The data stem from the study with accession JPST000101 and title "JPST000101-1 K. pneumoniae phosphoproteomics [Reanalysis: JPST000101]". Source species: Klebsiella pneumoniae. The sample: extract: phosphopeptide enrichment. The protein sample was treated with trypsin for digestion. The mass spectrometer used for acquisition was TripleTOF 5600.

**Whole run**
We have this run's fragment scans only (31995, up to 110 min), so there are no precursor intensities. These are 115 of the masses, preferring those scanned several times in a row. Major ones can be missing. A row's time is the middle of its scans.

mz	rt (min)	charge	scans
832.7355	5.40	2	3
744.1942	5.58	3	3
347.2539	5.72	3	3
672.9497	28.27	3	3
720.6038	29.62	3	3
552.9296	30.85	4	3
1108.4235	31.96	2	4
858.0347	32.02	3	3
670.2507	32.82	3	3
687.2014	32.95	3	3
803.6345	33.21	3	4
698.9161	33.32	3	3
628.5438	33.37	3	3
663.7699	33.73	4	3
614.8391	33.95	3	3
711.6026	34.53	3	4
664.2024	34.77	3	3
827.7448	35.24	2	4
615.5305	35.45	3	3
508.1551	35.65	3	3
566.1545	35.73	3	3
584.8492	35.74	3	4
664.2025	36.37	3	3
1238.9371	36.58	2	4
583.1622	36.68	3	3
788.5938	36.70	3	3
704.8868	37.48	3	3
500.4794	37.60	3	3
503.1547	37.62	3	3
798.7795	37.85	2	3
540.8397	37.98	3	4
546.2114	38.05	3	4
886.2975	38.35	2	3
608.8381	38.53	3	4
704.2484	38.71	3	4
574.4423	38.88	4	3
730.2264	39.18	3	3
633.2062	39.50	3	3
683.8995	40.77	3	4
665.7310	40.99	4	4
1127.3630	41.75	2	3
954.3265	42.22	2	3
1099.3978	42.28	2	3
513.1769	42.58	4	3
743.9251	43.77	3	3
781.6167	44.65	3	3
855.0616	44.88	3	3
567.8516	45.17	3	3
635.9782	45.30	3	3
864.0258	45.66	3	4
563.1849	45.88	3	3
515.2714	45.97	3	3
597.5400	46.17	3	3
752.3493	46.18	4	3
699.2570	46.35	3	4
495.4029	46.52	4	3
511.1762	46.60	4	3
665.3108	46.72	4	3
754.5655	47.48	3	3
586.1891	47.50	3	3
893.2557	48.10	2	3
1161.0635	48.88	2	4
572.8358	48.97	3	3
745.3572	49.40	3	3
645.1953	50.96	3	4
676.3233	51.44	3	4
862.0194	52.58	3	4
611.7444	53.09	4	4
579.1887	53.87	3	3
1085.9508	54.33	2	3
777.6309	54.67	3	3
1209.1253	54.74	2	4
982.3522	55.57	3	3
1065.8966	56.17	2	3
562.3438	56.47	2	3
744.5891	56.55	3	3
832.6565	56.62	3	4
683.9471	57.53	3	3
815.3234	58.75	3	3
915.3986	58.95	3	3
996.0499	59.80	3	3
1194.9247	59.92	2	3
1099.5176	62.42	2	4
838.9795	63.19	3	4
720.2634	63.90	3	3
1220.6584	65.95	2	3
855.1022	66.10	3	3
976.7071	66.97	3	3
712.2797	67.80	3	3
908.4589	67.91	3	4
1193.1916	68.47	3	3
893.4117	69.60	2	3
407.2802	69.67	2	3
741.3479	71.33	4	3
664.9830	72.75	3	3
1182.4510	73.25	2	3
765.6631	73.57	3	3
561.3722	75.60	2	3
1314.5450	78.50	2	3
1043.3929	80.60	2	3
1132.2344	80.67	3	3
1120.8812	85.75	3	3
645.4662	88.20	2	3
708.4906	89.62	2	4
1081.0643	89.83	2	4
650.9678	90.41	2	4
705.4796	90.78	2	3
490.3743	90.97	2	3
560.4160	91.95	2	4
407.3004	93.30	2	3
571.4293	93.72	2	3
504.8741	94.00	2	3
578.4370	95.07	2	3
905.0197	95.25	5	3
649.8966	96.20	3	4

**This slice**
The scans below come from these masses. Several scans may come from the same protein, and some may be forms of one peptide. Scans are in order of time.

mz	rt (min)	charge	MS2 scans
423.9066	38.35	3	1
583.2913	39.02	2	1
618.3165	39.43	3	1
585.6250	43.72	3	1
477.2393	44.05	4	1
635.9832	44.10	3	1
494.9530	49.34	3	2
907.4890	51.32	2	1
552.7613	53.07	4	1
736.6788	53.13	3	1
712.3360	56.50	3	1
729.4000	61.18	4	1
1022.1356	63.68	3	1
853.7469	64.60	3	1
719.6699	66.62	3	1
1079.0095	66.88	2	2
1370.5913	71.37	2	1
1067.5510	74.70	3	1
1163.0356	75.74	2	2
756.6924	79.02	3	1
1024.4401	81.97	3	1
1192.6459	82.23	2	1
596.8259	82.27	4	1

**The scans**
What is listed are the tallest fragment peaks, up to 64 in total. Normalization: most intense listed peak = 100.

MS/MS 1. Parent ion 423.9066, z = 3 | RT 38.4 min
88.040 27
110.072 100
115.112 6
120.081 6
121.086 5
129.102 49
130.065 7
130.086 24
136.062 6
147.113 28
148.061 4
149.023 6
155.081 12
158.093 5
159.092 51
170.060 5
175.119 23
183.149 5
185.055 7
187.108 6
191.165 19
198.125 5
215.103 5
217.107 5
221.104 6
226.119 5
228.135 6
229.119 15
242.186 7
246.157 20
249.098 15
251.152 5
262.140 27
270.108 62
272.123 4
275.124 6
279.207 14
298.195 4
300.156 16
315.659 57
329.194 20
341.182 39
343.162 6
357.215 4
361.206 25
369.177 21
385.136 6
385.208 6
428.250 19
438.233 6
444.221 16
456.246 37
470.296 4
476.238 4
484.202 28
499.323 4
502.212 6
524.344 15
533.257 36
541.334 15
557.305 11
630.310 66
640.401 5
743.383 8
Leading candidate: IKLDAVPGDVDK
Match probability: 99%
From: TerD family protein (IE979_00485, A0A927DP48)
Fragment annotation: immonium D 88.040 | y1-H2O 129.102 | y1-NH3 130.086 | y1 147.113 | b2 242.186 | y2 262.140 | PGD internal 270.108 | GDV internal 272.123 | LDA internal 300.156 | y6++ 315.659 | KLD internal 357.215 | y3 361.206 | VPGD internal 369.177 | KLDA internal 428.250 | b4 470.296 | y4 476.238 | PGDVD internal 484.202 | y5 533.257 | b5 541.334 | y6 630.310 | b6 640.401

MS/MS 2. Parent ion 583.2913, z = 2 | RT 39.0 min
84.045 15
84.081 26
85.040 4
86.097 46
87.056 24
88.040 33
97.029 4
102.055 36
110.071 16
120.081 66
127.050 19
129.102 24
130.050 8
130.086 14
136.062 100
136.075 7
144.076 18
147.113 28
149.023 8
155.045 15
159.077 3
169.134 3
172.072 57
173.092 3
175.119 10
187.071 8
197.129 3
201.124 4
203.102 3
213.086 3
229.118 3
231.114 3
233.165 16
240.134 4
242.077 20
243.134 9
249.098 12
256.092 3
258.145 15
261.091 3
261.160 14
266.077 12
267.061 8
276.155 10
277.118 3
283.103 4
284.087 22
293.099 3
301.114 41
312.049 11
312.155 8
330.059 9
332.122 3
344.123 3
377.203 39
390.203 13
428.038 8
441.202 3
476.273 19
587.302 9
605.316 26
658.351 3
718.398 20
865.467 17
Leading candidate: NGEFIEVTEK
Match probability: 99%
From: Alkyl hydroperoxide reductase C (ahpC, A6T679)
Fragment annotation: immonium E-H2O 84.045 | immonium K-NH3 84.081 | immonium L/I 86.097 | a1 87.056 | immonium E 102.055 | immonium F 120.081 | y1-H2O 129.102 | y1-NH3 130.086 | a2 144.076 | y1 147.113 | b2-NH3 155.045 | GE-CO internal 159.077 | b2 172.072 | GE internal 187.071 | VT internal 201.124 | EV internal 229.118 | FI-CO internal 233.165 | IE internal 243.134 | y2-H2O 258.145 | FI internal 261.160 | y2 276.155 | EF internal 277.118 | b3-H2O 283.103 | b3-NH3 284.087 | b3 301.114 | y3 377.203 | EFI internal 390.203 | y4 476.273 | y5-H2O 587.302 | y5 605.316 | y6 718.398 | y7 865.467

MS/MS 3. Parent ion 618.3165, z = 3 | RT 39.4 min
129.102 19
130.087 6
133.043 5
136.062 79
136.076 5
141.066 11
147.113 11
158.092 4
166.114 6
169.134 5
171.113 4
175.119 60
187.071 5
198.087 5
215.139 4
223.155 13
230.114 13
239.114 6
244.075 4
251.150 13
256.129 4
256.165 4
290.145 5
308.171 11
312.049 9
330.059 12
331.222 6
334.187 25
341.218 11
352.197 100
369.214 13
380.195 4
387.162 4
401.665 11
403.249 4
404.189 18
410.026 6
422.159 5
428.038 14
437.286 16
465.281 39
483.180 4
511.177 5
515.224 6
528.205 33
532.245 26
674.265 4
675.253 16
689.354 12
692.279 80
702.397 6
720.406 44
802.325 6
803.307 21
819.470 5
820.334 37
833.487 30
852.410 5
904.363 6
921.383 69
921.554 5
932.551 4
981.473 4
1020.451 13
Leading candidate: ITHIPTGLVTQC(cam)QNDR
Match probability: 99%
From: Peptide chain release factor 2 (prfB, A0A7X1HU52)
Fragment annotation: immonium C(cam) 133.043 | y1-NH3 158.092 | GL internal 171.113 | y1 175.119 | b2 215.139 | HI-CO internal 223.155 | TQ internal 230.114 | TH internal 239.114 | HI internal 251.150 | PTG internal 256.129 | y2 290.145 | b3-H2O 334.187 | b3 352.197 | IPTG internal 369.214 | y3-NH3 387.162 | y6-H2O++ 401.665 | y3 404.189 | a4 437.286 | b4 465.281 | y4-NH3 515.224 | y4 532.245 | y5-H2O 674.265 | y5-NH3 675.253 | y5 692.279 | b7-H2O 702.397 | b7 720.406 | y6-H2O 802.325 | y6-NH3 803.307 | y6 820.334 | b8 833.487 | y7-NH3 904.363 | y7 921.383 | b9 932.551 | y8 1020.451

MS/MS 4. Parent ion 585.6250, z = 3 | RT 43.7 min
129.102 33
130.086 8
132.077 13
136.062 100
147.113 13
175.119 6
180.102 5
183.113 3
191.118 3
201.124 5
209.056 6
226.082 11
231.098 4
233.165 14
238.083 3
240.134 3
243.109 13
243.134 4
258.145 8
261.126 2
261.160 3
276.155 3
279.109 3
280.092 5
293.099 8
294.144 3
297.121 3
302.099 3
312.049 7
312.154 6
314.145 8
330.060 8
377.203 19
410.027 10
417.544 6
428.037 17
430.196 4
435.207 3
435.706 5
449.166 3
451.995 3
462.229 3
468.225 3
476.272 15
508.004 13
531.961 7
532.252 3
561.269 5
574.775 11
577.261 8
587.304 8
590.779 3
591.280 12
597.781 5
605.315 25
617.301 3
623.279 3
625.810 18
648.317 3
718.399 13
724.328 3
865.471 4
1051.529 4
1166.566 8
Against scan 2, the neutral mass is about 589.29 Da heavier. Shared peaks include that scan's y1, y2, y3, y4, y5, y6 and y7.
Leading candidate: NQAFKN(deam)GEFIEVTEK
Match probability: 95%
From: Alkyl hydroperoxide reductase C (ahpC, A6T679)
Fragment annotation: y1-H2O 129.102 | y1-NH3 130.086 | y1 147.113 | y3-H2O++ 180.102 | b2-NH3 226.082 | b2 243.109 | y2-H2O 258.145 | y2 276.155 | b3-NH3 297.121 | N(deam)GE internal 302.099 | b3 314.145 | y3 377.203 | KN(deam)GE internal 430.196 | N(deam)GEF internal 449.166 | y4 476.272 | y10-H2O++ 574.775 | y5-H2O 587.304 | y5 605.315 | y6 718.399 | y7 865.471 | y9 1051.529 | y10 1166.566

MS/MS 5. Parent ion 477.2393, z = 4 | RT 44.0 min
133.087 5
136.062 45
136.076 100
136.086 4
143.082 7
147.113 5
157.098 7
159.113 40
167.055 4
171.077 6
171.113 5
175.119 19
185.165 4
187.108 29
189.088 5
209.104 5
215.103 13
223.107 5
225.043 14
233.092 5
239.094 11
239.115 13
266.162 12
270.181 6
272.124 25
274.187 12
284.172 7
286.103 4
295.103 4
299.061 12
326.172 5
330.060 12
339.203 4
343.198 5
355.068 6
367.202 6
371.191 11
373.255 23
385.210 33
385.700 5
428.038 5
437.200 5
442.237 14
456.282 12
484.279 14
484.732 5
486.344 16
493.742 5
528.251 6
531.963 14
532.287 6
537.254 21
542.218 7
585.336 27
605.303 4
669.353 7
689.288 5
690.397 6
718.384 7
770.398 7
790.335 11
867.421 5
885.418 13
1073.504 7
Leading candidate: LGVDVYSVSTDTHFTHK
Match probability: 99%
From: Alkyl hydroperoxide reductase C (ahpC, A6T679)
Fragment annotation: immonium Y 136.076 | y1 147.113 | b2 171.113 | y2-H2O 266.162 | b3 270.181 | GVD internal 272.124 | y2 284.172 | y5-H2O++ 326.172 | b4-H2O 367.202 | GVDV internal 371.191 | b4 385.210 | y6++ 385.700 | a5 456.282 | b5 484.279 | y8-H2O++ 484.732 | y8++ 493.742 | y9-H2O++ 528.251 | y4 532.287 | y9++ 537.254 | y5 669.353 | y6 770.398 | y7-H2O 867.421 | y7 885.418 | y9 1073.504

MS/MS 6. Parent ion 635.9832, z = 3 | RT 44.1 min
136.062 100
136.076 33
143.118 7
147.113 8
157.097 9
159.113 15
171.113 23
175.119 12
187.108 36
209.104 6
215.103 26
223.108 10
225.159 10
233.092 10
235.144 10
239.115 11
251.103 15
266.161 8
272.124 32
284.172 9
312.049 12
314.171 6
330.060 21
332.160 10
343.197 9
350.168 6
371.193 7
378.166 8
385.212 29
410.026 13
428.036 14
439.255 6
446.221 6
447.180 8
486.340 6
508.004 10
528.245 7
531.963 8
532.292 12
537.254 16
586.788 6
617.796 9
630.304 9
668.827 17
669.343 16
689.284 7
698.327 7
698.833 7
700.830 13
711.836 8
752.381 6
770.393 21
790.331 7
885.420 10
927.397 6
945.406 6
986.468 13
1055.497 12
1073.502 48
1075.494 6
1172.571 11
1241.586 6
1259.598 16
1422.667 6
The same neutral mass as scan 5, at another charge and at about the same time. Recurring here: that scan's y1, y2, y4, y5, y6, y7, y9 and y9++.
Leading candidate: LGVDVYSVSTDTHFTHK
Match probability: 99%
From: Alkyl hydroperoxide reductase C (ahpC, A6T679)
Fragment annotation: immonium Y 136.076 | a2 143.118 | y1 147.113 | b2 171.113 | y2-H2O 266.161 | GVD internal 272.124 | y2 284.172 | VDV internal 314.171 | GVDV internal 371.193 | DVY internal 378.166 | b4 385.212 | y9-H2O++ 528.245 | y4 532.292 | y9++ 537.254 | y10++ 586.788 | y11++ 630.304 | y5 669.343 | y12++ 711.836 | y6-H2O 752.381 | y6 770.393 | y7 885.420 | y8 986.468 | y9-H2O 1055.497 | y9 1073.502 | y10 1172.571 | y11-H2O 1241.586 | y11 1259.598 | y12 1422.667

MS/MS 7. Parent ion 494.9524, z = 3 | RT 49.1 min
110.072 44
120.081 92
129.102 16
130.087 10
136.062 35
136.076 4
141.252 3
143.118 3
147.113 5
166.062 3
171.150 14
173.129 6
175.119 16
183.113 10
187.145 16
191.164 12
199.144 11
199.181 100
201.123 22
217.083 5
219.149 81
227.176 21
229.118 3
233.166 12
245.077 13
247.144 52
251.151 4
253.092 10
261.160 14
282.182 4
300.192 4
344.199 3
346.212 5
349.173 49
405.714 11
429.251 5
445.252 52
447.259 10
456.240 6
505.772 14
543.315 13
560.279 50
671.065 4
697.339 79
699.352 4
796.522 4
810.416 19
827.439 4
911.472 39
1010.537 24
Leading candidate: IIFVVTIHDAQAR
Match probability: 99%
From: TerD family protein (IE979_00485, A0A927DP48)
Fragment annotation: immonium H 110.072 | immonium F 120.081 | VV-CO internal 171.150 | VT-CO internal 173.129 | y1 175.119 | VT-H2O internal 183.113 | VV internal 199.144 | a2 199.181 | VT internal 201.123 | FV-CO internal 219.149 | b2 227.176 | IF-CO internal 233.166 | FV internal 247.144 | IH internal 251.151 | HD internal 253.092 | IF internal 261.160 | VVT-H2O internal 282.182 | VVT internal 300.192 | FVV internal 346.212 | y6++ 349.173 | y7++ 405.714 | y4 445.252 | FVVT internal 447.259 | y8++ 456.240 | y9++ 505.772 | y5 560.279 | y6 697.339 | y7 810.416 | y8 911.472 | y9 1010.537

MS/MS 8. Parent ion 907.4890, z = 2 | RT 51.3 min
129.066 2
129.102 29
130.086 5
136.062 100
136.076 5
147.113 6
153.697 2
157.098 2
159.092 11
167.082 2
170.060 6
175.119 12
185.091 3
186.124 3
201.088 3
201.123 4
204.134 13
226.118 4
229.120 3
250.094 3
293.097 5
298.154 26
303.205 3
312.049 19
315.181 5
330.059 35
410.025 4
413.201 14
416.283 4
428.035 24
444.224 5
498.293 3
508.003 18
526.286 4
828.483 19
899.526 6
Leading candidate: WKEGEATLAPSLDLVGK
Match probability: 99%
From: Alkyl hydroperoxide reductase C (ahpC, A6T679)
Fragment annotation: y1-H2O 129.102 | y1-NH3 130.086 | y1 147.113 | immonium W 159.092 | y2-H2O 186.124 | y2 204.134 | b2-NH3 298.154 | y3 303.205 | b2 315.181 | PSLD internal 413.201 | y4 416.283 | b3 444.224 | y10-NH3++ 498.293 | PSLDL internal 526.286 | y8 828.483 | y9 899.526

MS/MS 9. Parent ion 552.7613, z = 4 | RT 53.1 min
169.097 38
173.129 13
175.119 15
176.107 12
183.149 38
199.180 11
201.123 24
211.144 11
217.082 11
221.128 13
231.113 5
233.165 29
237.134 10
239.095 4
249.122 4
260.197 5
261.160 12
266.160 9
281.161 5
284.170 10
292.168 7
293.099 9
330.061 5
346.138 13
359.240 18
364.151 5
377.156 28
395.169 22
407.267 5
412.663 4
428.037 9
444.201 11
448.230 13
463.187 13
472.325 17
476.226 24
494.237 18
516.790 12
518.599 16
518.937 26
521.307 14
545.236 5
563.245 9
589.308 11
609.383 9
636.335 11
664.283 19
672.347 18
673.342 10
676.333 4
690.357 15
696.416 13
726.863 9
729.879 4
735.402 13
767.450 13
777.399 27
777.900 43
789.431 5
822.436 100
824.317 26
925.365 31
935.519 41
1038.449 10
Leading candidate: EQHVITVFTDITC(cam)GYC(cam)HK
Match probability: 90%
From: Thiol:disulfide interchange protein (dsbC, A6TDP7)
Fragment annotation: y2-H2O 266.160 | y2 284.170 | FTD-H2O internal 346.138 | FTD internal 364.151 | b3-H2O 377.156 | b3 395.169 | y6++ 412.663 | y3 444.201 | y7++ 463.187 | b4-H2O 476.226 | b4 494.237 | b5-H2O 589.308 | y5 664.283 | b6-H2O 690.357 | b7-H2O 789.431 | y6 824.317 | y7 925.365 | y8 1038.449

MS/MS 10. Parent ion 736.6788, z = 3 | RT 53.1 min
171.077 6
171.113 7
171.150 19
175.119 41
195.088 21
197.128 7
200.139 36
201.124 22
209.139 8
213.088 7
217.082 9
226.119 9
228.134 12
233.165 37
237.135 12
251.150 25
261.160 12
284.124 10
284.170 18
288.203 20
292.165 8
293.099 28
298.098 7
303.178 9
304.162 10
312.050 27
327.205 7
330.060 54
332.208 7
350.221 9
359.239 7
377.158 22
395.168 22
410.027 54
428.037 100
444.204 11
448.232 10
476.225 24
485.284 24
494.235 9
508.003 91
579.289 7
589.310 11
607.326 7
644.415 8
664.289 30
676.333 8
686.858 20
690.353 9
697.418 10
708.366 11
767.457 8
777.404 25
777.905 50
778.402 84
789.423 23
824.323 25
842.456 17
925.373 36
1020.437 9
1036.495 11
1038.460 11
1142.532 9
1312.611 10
Same neutral mass as scan 9, in a different charge state and at about the same time. The peaks in common include scan 9's b3, b4, y2, y3, y5, y6, y7 and y8.
Leading candidate: EQHVITVFTDITC(cam)GYC(cam)HK
Match probability: 99%
From: Thiol:disulfide interchange protein (dsbC, A6TDP7)
Fragment annotation: y2 284.170 | b5++ 304.162 | HVI internal 350.221 | b3-H2O 377.158 | b3 395.168 | y3 444.204 | b4-H2O 476.225 | b4 494.235 | b5-H2O 589.310 | b5 607.326 | y5 664.289 | b6-H2O 690.353 | b6 708.366 | b7-H2O 789.423 | y6 824.323 | y7 925.373 | y8-H2O 1020.437 | y8 1038.460

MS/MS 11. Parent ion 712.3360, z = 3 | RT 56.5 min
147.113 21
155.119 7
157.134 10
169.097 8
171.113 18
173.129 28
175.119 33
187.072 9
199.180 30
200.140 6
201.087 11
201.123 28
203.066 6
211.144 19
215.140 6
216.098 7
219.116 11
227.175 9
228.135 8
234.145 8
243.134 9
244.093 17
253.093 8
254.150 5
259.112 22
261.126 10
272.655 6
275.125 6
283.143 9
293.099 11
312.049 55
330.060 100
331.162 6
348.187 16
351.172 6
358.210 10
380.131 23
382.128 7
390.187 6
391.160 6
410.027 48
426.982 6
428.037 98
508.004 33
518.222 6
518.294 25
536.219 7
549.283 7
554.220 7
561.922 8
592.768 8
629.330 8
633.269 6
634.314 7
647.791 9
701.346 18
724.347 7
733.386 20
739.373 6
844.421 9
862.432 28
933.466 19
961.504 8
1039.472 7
Leading candidate: VAYFNELDSYAESQGLNSK
Match probability: 99%
From: UDP-glucose 6-dehydrogenase (ETH53_27665, A0A483TNS1)
Fragment annotation: y1 147.113 | b2 171.113 | y2 234.145 | y3-NH3 331.162 | y3 348.187 | y5 518.294 | y6-NH3 629.330 | y7 733.386 | y8-H2O 844.421 | y8 862.432 | y9 933.466 | b9 1039.472

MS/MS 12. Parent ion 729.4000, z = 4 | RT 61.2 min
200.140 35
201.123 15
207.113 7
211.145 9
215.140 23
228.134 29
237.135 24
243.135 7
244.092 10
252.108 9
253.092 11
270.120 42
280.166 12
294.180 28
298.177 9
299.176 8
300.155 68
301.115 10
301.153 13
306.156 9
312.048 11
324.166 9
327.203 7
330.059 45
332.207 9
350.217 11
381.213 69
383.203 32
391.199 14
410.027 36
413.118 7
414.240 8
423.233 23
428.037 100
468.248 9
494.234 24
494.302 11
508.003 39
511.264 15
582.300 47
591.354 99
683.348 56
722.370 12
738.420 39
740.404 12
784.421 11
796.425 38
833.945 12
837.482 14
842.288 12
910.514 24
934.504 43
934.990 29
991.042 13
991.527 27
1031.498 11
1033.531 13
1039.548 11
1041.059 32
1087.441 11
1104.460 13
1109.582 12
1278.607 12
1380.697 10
Leading candidate: IGELVSVHVIPRPHGDLEEVFPISFK
Match probability: 90%
From: Detox protein (KPZU09_73460, A0A919LZ26)
Fragment annotation: PIS-H2O internal 280.166 | y2 294.180 | PIS internal 298.177 | b3 300.155 | SVH-H2O internal 306.156 | SVH internal 324.166 | HVI internal 350.217 | y3 381.213 | VSVH internal 423.233 | y4 494.302 | y5 591.354 | y6 738.420 | y7 837.482 | b17++ 910.514 | y16++ 934.504 | y17++ 991.042 | b19++ 1039.548 | y12 1380.697

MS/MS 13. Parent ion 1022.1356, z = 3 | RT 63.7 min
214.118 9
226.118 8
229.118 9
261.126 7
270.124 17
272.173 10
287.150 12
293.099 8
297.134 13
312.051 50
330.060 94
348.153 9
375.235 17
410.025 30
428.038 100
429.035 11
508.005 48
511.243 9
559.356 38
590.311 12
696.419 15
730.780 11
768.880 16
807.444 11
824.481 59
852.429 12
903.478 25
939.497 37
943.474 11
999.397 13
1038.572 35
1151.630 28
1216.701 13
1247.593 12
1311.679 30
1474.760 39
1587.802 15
Leading candidate: QWVNMQDDYHC(cam)IYC(cam)IVDQHAITVR
Match probability: 90%
From: Tryptophan--tRNA ligase (trpS, A0A332Y4A7)
Fragment annotation: a2 287.150 | b2-H2O 297.134 | y3 375.235 | y5 559.356 | y6 696.419 | b11-NH3++ 730.780 | y7-NH3 807.444 | y7 824.481 | y8 939.497 | b8-H2O 999.397 | y9 1038.572 | y11 1311.679 | y12 1474.760 | y13 1587.802

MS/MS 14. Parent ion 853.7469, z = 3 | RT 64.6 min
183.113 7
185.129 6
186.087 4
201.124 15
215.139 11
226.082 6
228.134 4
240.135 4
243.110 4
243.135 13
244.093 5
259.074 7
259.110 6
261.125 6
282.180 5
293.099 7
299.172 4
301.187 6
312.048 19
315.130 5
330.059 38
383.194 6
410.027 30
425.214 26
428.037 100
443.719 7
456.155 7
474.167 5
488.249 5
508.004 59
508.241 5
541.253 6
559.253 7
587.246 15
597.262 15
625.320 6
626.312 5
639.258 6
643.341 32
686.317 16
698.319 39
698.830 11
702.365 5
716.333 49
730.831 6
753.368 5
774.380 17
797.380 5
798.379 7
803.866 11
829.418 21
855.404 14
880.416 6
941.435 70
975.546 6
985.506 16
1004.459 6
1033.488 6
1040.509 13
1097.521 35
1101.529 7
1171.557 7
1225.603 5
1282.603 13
Leading candidate: EM(ox)GTGLVVTELMGQGVSGVTGDYSR
Match probability: 90%
From: Metalloprotease PmbA (pmbA, A0AAW8AD62)
Fragment annotation: GQG internal 243.110 | b2-H2O 259.074 | y3 425.214 | b5-H2O 474.167 | b6-H2O 587.246 | y5 597.262 | b7-H2O 686.317 | y6 698.319 | y7 797.380 | y9 941.435 | b10 1033.488 | y10 1040.509 | y11 1097.521 | y13 1282.603

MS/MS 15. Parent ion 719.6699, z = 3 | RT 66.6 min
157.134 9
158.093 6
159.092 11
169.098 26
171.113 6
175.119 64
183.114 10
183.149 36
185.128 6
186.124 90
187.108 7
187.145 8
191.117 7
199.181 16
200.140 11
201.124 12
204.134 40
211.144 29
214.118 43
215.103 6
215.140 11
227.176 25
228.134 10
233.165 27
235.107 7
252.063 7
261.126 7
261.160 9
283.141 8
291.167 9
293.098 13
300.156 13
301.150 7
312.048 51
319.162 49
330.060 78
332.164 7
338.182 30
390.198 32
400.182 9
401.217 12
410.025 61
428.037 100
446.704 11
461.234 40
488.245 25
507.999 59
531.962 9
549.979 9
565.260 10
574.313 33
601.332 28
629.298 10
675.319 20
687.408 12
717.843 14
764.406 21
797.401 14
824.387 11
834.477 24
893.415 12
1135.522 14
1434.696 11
Leading candidate: STDGQDFDLDASAFLLAAN(deam)GK
Match probability: 90%
From: TerD family protein (IE979_00485, A0A927DP48)
Fragment annotation: y2-H2O 186.124 | y2-NH3 187.108 | y2 204.134 | y3-H2O 301.150 | y3 319.162 | y4 390.198 | y5 461.234 | y6 574.313 | y7 687.408 | y8 834.477

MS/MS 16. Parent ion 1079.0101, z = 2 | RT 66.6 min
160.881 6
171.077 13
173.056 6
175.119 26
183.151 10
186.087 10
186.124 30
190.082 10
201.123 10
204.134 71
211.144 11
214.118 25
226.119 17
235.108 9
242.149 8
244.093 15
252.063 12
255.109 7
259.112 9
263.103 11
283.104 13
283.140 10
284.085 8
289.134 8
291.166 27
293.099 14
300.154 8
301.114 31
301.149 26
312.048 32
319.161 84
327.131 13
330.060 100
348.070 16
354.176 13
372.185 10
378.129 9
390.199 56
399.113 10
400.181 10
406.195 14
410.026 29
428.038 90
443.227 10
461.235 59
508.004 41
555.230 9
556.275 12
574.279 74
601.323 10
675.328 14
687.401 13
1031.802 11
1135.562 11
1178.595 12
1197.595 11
The same neutral mass as scan 15, at another charge and at about the same time. The peaks in common include scan 15's y2, y3, y4, y5 and y7.
Leading candidate: STDGQDFDLDASAFLLAAN(deam)GK
Match probability: 50%
From: TerD family protein (IE979_00485, A0A927DP48), if the peptide is right
Fragment annotation: b2-H2O 171.077 | y2-H2O 186.124 | y2 204.134 | AN(deam)G internal 244.093 | LDA internal 300.154 | DGQ internal 301.114 | y3-H2O 301.149 | y3 319.161 | y4-H2O 372.185 | DFD internal 378.129 | y4 390.199 | y5 461.235 | y7 687.401 | y12 1178.595

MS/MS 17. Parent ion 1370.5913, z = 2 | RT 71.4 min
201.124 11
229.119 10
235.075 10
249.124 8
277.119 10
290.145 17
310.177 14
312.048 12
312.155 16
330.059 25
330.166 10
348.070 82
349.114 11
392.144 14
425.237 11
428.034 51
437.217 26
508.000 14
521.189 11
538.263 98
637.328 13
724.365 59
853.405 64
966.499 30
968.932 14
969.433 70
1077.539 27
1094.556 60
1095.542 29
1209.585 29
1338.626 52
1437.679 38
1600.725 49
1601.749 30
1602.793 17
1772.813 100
Leading candidate: FEDESM(ox)NVGDYVEDQIESVTFDR
Match probability: 90%
From: Transcription termination/antitermination protein NusA (nusA, A0A0W8AWW9)
Fragment annotation: VT internal 201.124 | VE internal 229.119 | SM(ox) internal 235.075 | a2 249.124 | b2 277.119 | y2 290.145 | IES-H2O internal 312.155 | IES internal 330.166 | b3 392.144 | y3 437.217 | b4 521.189 | y4 538.263 | y5 637.328 | y6 724.365 | y7 853.405 | y8 966.499 | y9-NH3 1077.539 | y9 1094.556 | y10 1209.585 | y11 1338.626 | y12 1437.679 | y13 1600.725 | y15 1772.813

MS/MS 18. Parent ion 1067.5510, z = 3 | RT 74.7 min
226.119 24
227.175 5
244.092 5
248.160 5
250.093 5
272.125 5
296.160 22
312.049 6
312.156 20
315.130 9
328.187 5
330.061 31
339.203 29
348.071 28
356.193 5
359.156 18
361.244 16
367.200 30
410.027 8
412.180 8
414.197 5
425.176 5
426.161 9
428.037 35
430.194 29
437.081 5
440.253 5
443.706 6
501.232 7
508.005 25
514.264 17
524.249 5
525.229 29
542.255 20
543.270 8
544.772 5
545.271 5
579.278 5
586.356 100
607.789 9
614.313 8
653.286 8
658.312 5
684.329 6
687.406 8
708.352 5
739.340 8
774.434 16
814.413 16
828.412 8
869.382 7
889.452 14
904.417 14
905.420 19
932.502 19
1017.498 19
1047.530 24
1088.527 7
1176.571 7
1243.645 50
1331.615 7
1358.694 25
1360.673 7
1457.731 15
Leading candidate: QADQVQSFIASGVDAIIVDPVDSASTPQLTK
Match probability: 99%
From: Ribose ABC transport system, periplasmic ribose-binding protein RbsB (rbsB_7, A0A377TUT6)
Fragment annotation: PQ internal 226.119 | II internal 227.175 | DQ internal 244.092 | y2 248.160 | GVD internal 272.125 | VDP internal 312.156 | b3 315.130 | IVD internal 328.187 | PQL internal 339.203 | QVQ internal 356.193 | SGVD internal 359.156 | y3 361.244 | ADQV internal 414.197 | b4-H2O 425.176 | b4-NH3 426.161 | TPQL internal 440.253 | a5 514.264 | b5-H2O 524.249 | b5-NH3 525.229 | b5 542.255 | y5 586.356 | b6-NH3 653.286 | y6 687.406 | b7-H2O 739.340 | y7 774.434 | b8 904.417 | y9 932.502 | b9 1017.498 | y10 1047.530 | b10 1088.527 | y12 1243.645 | y13 1358.694 | y14 1457.731

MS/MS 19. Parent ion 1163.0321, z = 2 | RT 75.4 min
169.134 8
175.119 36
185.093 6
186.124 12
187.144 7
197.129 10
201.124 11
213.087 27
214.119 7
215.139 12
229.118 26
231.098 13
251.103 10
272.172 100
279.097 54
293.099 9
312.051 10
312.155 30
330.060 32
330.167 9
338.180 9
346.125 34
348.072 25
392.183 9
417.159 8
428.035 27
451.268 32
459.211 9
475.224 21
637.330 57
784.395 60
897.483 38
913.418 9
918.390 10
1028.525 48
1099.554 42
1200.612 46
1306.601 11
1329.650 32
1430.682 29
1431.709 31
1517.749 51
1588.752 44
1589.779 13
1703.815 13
Leading candidate: YDLTEDASTETAMLFGELYR
Match probability: 99%
From: a variant or close relative of TerD family protein (IE979_00485, A0A927DP48)
Fragment annotation: y1 175.119 | LT-CO internal 187.144 | LT-H2O internal 197.129 | DL-CO internal 201.124 | TE-H2O internal 213.087 | LT internal 215.139 | DL internal 229.118 | TE internal 231.098 | a2 251.103 | b2 279.097 | DLT-H2O internal 312.155 | DLT internal 330.167 | y2 338.180 | TED internal 346.125 | b3 392.183 | TEDA internal 417.159 | y3 451.268 | DLTE internal 459.211 | b4-H2O 475.224 | y5 637.330 | y6 784.395 | y7 897.483 | y8 1028.525 | y9 1099.554 | y10 1200.612 | y11 1329.650 | y12 1430.682 | y13 1517.749 | y14 1588.752 | y15 1703.815

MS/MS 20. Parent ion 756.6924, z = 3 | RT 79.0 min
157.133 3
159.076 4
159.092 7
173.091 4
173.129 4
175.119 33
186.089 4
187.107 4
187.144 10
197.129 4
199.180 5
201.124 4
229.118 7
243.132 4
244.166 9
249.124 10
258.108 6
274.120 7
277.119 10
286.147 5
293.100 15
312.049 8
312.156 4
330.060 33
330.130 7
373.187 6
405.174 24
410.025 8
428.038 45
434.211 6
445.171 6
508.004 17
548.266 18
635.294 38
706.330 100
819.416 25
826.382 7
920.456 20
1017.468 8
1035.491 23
Leading candidate: FEQISWEEALDTIASNMQR
Match probability: 99%
From: Anaerobic dimethyl sulfoxide reductase subunit A (dmsA_4, A0AB74QTM3)
Fragment annotation: AS internal 159.076 | immonium W 159.092 | IS-CO internal 173.129 | y1 175.119 | IS internal 201.124 | LD internal 229.118 | a2 249.124 | EQ internal 258.108 | SW internal 274.120 | b2 277.119 | y2-NH3 286.147 | EEA internal 330.130 | b3 405.174 | WEE internal 445.171 | y4 548.266 | y5 635.294 | y6 706.330 | y7 819.416 | y8 920.456 | y9-H2O 1017.468 | y9 1035.491

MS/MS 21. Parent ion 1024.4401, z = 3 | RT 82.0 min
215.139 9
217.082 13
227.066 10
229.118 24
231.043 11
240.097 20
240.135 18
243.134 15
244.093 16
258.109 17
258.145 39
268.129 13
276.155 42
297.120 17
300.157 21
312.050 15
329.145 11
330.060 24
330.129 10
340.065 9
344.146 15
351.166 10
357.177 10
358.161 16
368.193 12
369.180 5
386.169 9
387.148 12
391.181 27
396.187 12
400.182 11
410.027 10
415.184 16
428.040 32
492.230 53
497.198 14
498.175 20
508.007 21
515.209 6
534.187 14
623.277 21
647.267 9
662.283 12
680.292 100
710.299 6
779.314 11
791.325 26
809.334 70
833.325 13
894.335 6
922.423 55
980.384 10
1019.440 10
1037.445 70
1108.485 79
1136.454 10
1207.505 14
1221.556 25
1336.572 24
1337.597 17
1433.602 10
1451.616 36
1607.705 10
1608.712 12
Leading candidate: GVC(gsh)TLEDLAEQGVDDLADIEGMTDEK
Match probability: 85%
From: Transcription termination/antitermination protein NusA (nusA, A0A0W8AWW9)
Fragment annotation: TL internal 215.139 | TD internal 217.082 | DL internal 229.118 | EQ-H2O internal 240.097 | LE internal 243.134 | EQ internal 258.109 | y2-H2O 258.145 | y2 276.155 | DLA internal 300.157 | AEQ internal 329.145 | VDD internal 330.129 | DDL internal 344.146 | LED internal 358.161 | AEQG internal 386.169 | GVDD internal 387.148 | y3 391.181 | QGVD internal 400.182 | DDLA internal 415.184 | y4 492.230 | y5 623.277 | y6-H2O 662.283 | y6 680.292 | b5 779.314 | y7-H2O 791.325 | y7 809.334 | y8 922.423 | y9-H2O 1019.440 | y9 1037.445 | y10 1108.485 | b8 1136.454 | b9 1207.505 | y11 1221.556 | y12 1336.572 | y13-H2O 1433.602 | y13 1451.616 | y15 1607.705 | y15 iso1 1608.712

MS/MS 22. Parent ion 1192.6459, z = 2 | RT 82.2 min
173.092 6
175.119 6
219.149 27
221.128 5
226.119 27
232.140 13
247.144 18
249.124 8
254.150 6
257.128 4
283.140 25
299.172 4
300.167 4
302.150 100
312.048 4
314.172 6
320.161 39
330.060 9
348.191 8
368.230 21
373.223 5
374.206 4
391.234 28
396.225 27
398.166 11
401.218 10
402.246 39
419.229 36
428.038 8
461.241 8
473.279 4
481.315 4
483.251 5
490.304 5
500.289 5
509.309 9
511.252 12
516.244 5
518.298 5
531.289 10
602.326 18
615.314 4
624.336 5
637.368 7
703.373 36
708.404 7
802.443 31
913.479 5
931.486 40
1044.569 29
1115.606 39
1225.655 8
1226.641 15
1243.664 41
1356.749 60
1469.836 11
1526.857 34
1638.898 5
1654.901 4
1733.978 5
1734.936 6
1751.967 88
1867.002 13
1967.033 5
Leading candidate: ATFVVDPQGIIQAIEVTAEGIGR
Match probability: 99%
From: Alkyl hydroperoxide reductase C (ahpC, A6T679)
Fragment annotation: b2 173.092 | y1 175.119 | FV-CO internal 219.149 | TF-CO internal 221.128 | PQ internal 226.119 | y2 232.140 | FV internal 247.144 | TF internal 249.124 | PQG internal 283.140 | QGI internal 299.172 | b3-H2O 302.150 | VVD internal 314.172 | b3 320.161 | TFV internal 348.191 | a4 391.234 | PQGI internal 396.225 | DPQG internal 398.166 | b4-H2O 401.218 | y4 402.246 | b4 419.229 | FVVD internal 461.241 | a5 490.304 | b5-H2O 500.289 | PQGII internal 509.309 | b5 518.298 | y5 531.289 | y6 602.326 | b6-H2O 615.314 | PQGIIQ internal 637.368 | y7 703.373 | y8 802.443 | y9-H2O 913.479 | y9 931.486 | y10 1044.569 | y11 1115.606 | y12-H2O 1225.655 | y12-NH3 1226.641 | y12 1243.664 | y13 1356.749 | y14 1469.836 | y15 1526.857 | y16 1654.901 | y17-NH3 1734.936 | y17 1751.967 | y18 1867.002

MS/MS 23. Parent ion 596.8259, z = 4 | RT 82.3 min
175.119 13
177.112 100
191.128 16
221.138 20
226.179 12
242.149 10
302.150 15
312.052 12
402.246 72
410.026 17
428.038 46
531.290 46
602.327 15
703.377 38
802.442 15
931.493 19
The same neutral mass as scan 22, at another charge and at about the same time. Recurring here: scan 22's y1, y4, y5, y6, y7, y8 and y9.
Leading candidate: ATFVVDPQGIIQAIEVTAEGIGR
Match probability: 90%
From: Alkyl hydroperoxide reductase C (ahpC, A6T679)
Fragment annotation: y1 175.119 | IQ internal 242.149 | b3-H2O 302.150 | y4 402.246 | y5 531.290 | y6 602.327 | y7 703.377 | y8 802.442 | y9 931.493

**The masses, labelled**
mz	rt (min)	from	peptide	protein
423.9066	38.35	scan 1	IKLDAVPGDVDK	TerD family protein (A0A927DP48)
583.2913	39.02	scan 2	NGEFIEVTEK	ahpC
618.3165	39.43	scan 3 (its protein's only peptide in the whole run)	ITHIPTGLVTQC(cam)QNDR	prfB (rests on one peptide)
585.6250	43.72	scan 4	NQAFKN(deam)GEFIEVTEK	ahpC
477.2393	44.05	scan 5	LGVDVYSVSTDTHFTHK	ahpC
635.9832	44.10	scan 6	LGVDVYSVSTDTHFTHK	ahpC
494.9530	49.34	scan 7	IIFVVTIHDAQAR	TerD family protein (A0A927DP48)
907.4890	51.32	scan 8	WKEGEATLAPSLDLVGK	ahpC
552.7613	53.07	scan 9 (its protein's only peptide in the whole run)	EQHVITVFTDITC(cam)GYC(cam)HK	dsbC (rests on one peptide)
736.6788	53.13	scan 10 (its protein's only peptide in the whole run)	EQHVITVFTDITC(cam)GYC(cam)HK	dsbC (rests on one peptide)
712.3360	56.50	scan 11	VAYFNELDSYAESQGLNSK	UDP-glucose 6-dehydrogenase (A0A483TNS1)
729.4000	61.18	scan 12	IGELVSVHVIPRPHGDLEEVFPISFK	Detox protein (A0A919LZ26)
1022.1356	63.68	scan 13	QWVNMQDDYHC(cam)IYC(cam)IVDQHAITVR	trpS
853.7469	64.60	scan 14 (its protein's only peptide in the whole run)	EM(ox)GTGLVVTELMGQGVSGVTGDYSR	pmbA (rests on one peptide)
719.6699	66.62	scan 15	STDGQDFDLDASAFLLAAN(deam)GK	TerD family protein (A0A927DP48)
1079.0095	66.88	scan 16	STDGQDFDLDASAFLLAAN(deam)GK (uncertain)	TerD family protein (A0A927DP48), if the peptide is right
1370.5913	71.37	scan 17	FEDESM(ox)NVGDYVEDQIESVTFDR	nusA
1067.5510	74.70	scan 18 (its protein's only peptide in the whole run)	QADQVQSFIASGVDAIIVDPVDSASTPQLTK	Ribose ABC transport system, periplasmic ribose-binding protein RbsB (A0A377TUT6) (rests on one peptide)
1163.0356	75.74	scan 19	YDLTEDASTETAMLFGELYR	a variant or close relative of TerD family protein (A0A927DP48)
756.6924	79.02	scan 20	FEQISWEEALDTIASNMQR	Anaerobic dimethyl sulfoxide reductase subunit A (A0AB74QTM3)
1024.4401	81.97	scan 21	GVC(gsh)TLEDLAEQGVDDLADIEGMTDEK	nusA
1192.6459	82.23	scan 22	ATFVVDPQGIIQAIEVTAEGIGR	ahpC
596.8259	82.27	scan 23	ATFVVDPQGIIQAIEVTAEGIGR	ahpC

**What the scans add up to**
- Scans 1, 7, 15 and 19: 4 peptides of TerD family protein (IE979_00485, A0A927DP48) or of its close relatives. Scan 16 may belong here too.
- Scans 2, 4, 5, 6, 8, 22 and 23: 5 peptides of Alkyl hydroperoxide reductase C (ahpC, A6T679). These scans cover residues 13-27, 64-80, 121-143 and 170-186 of its 187 residues.
- Scans 17 and 21: 2 peptides of Transcription termination/antitermination protein NusA (nusA, A0A0W8AWW9). These scans cover residues 82-104 and 452-477 of its 495 residues.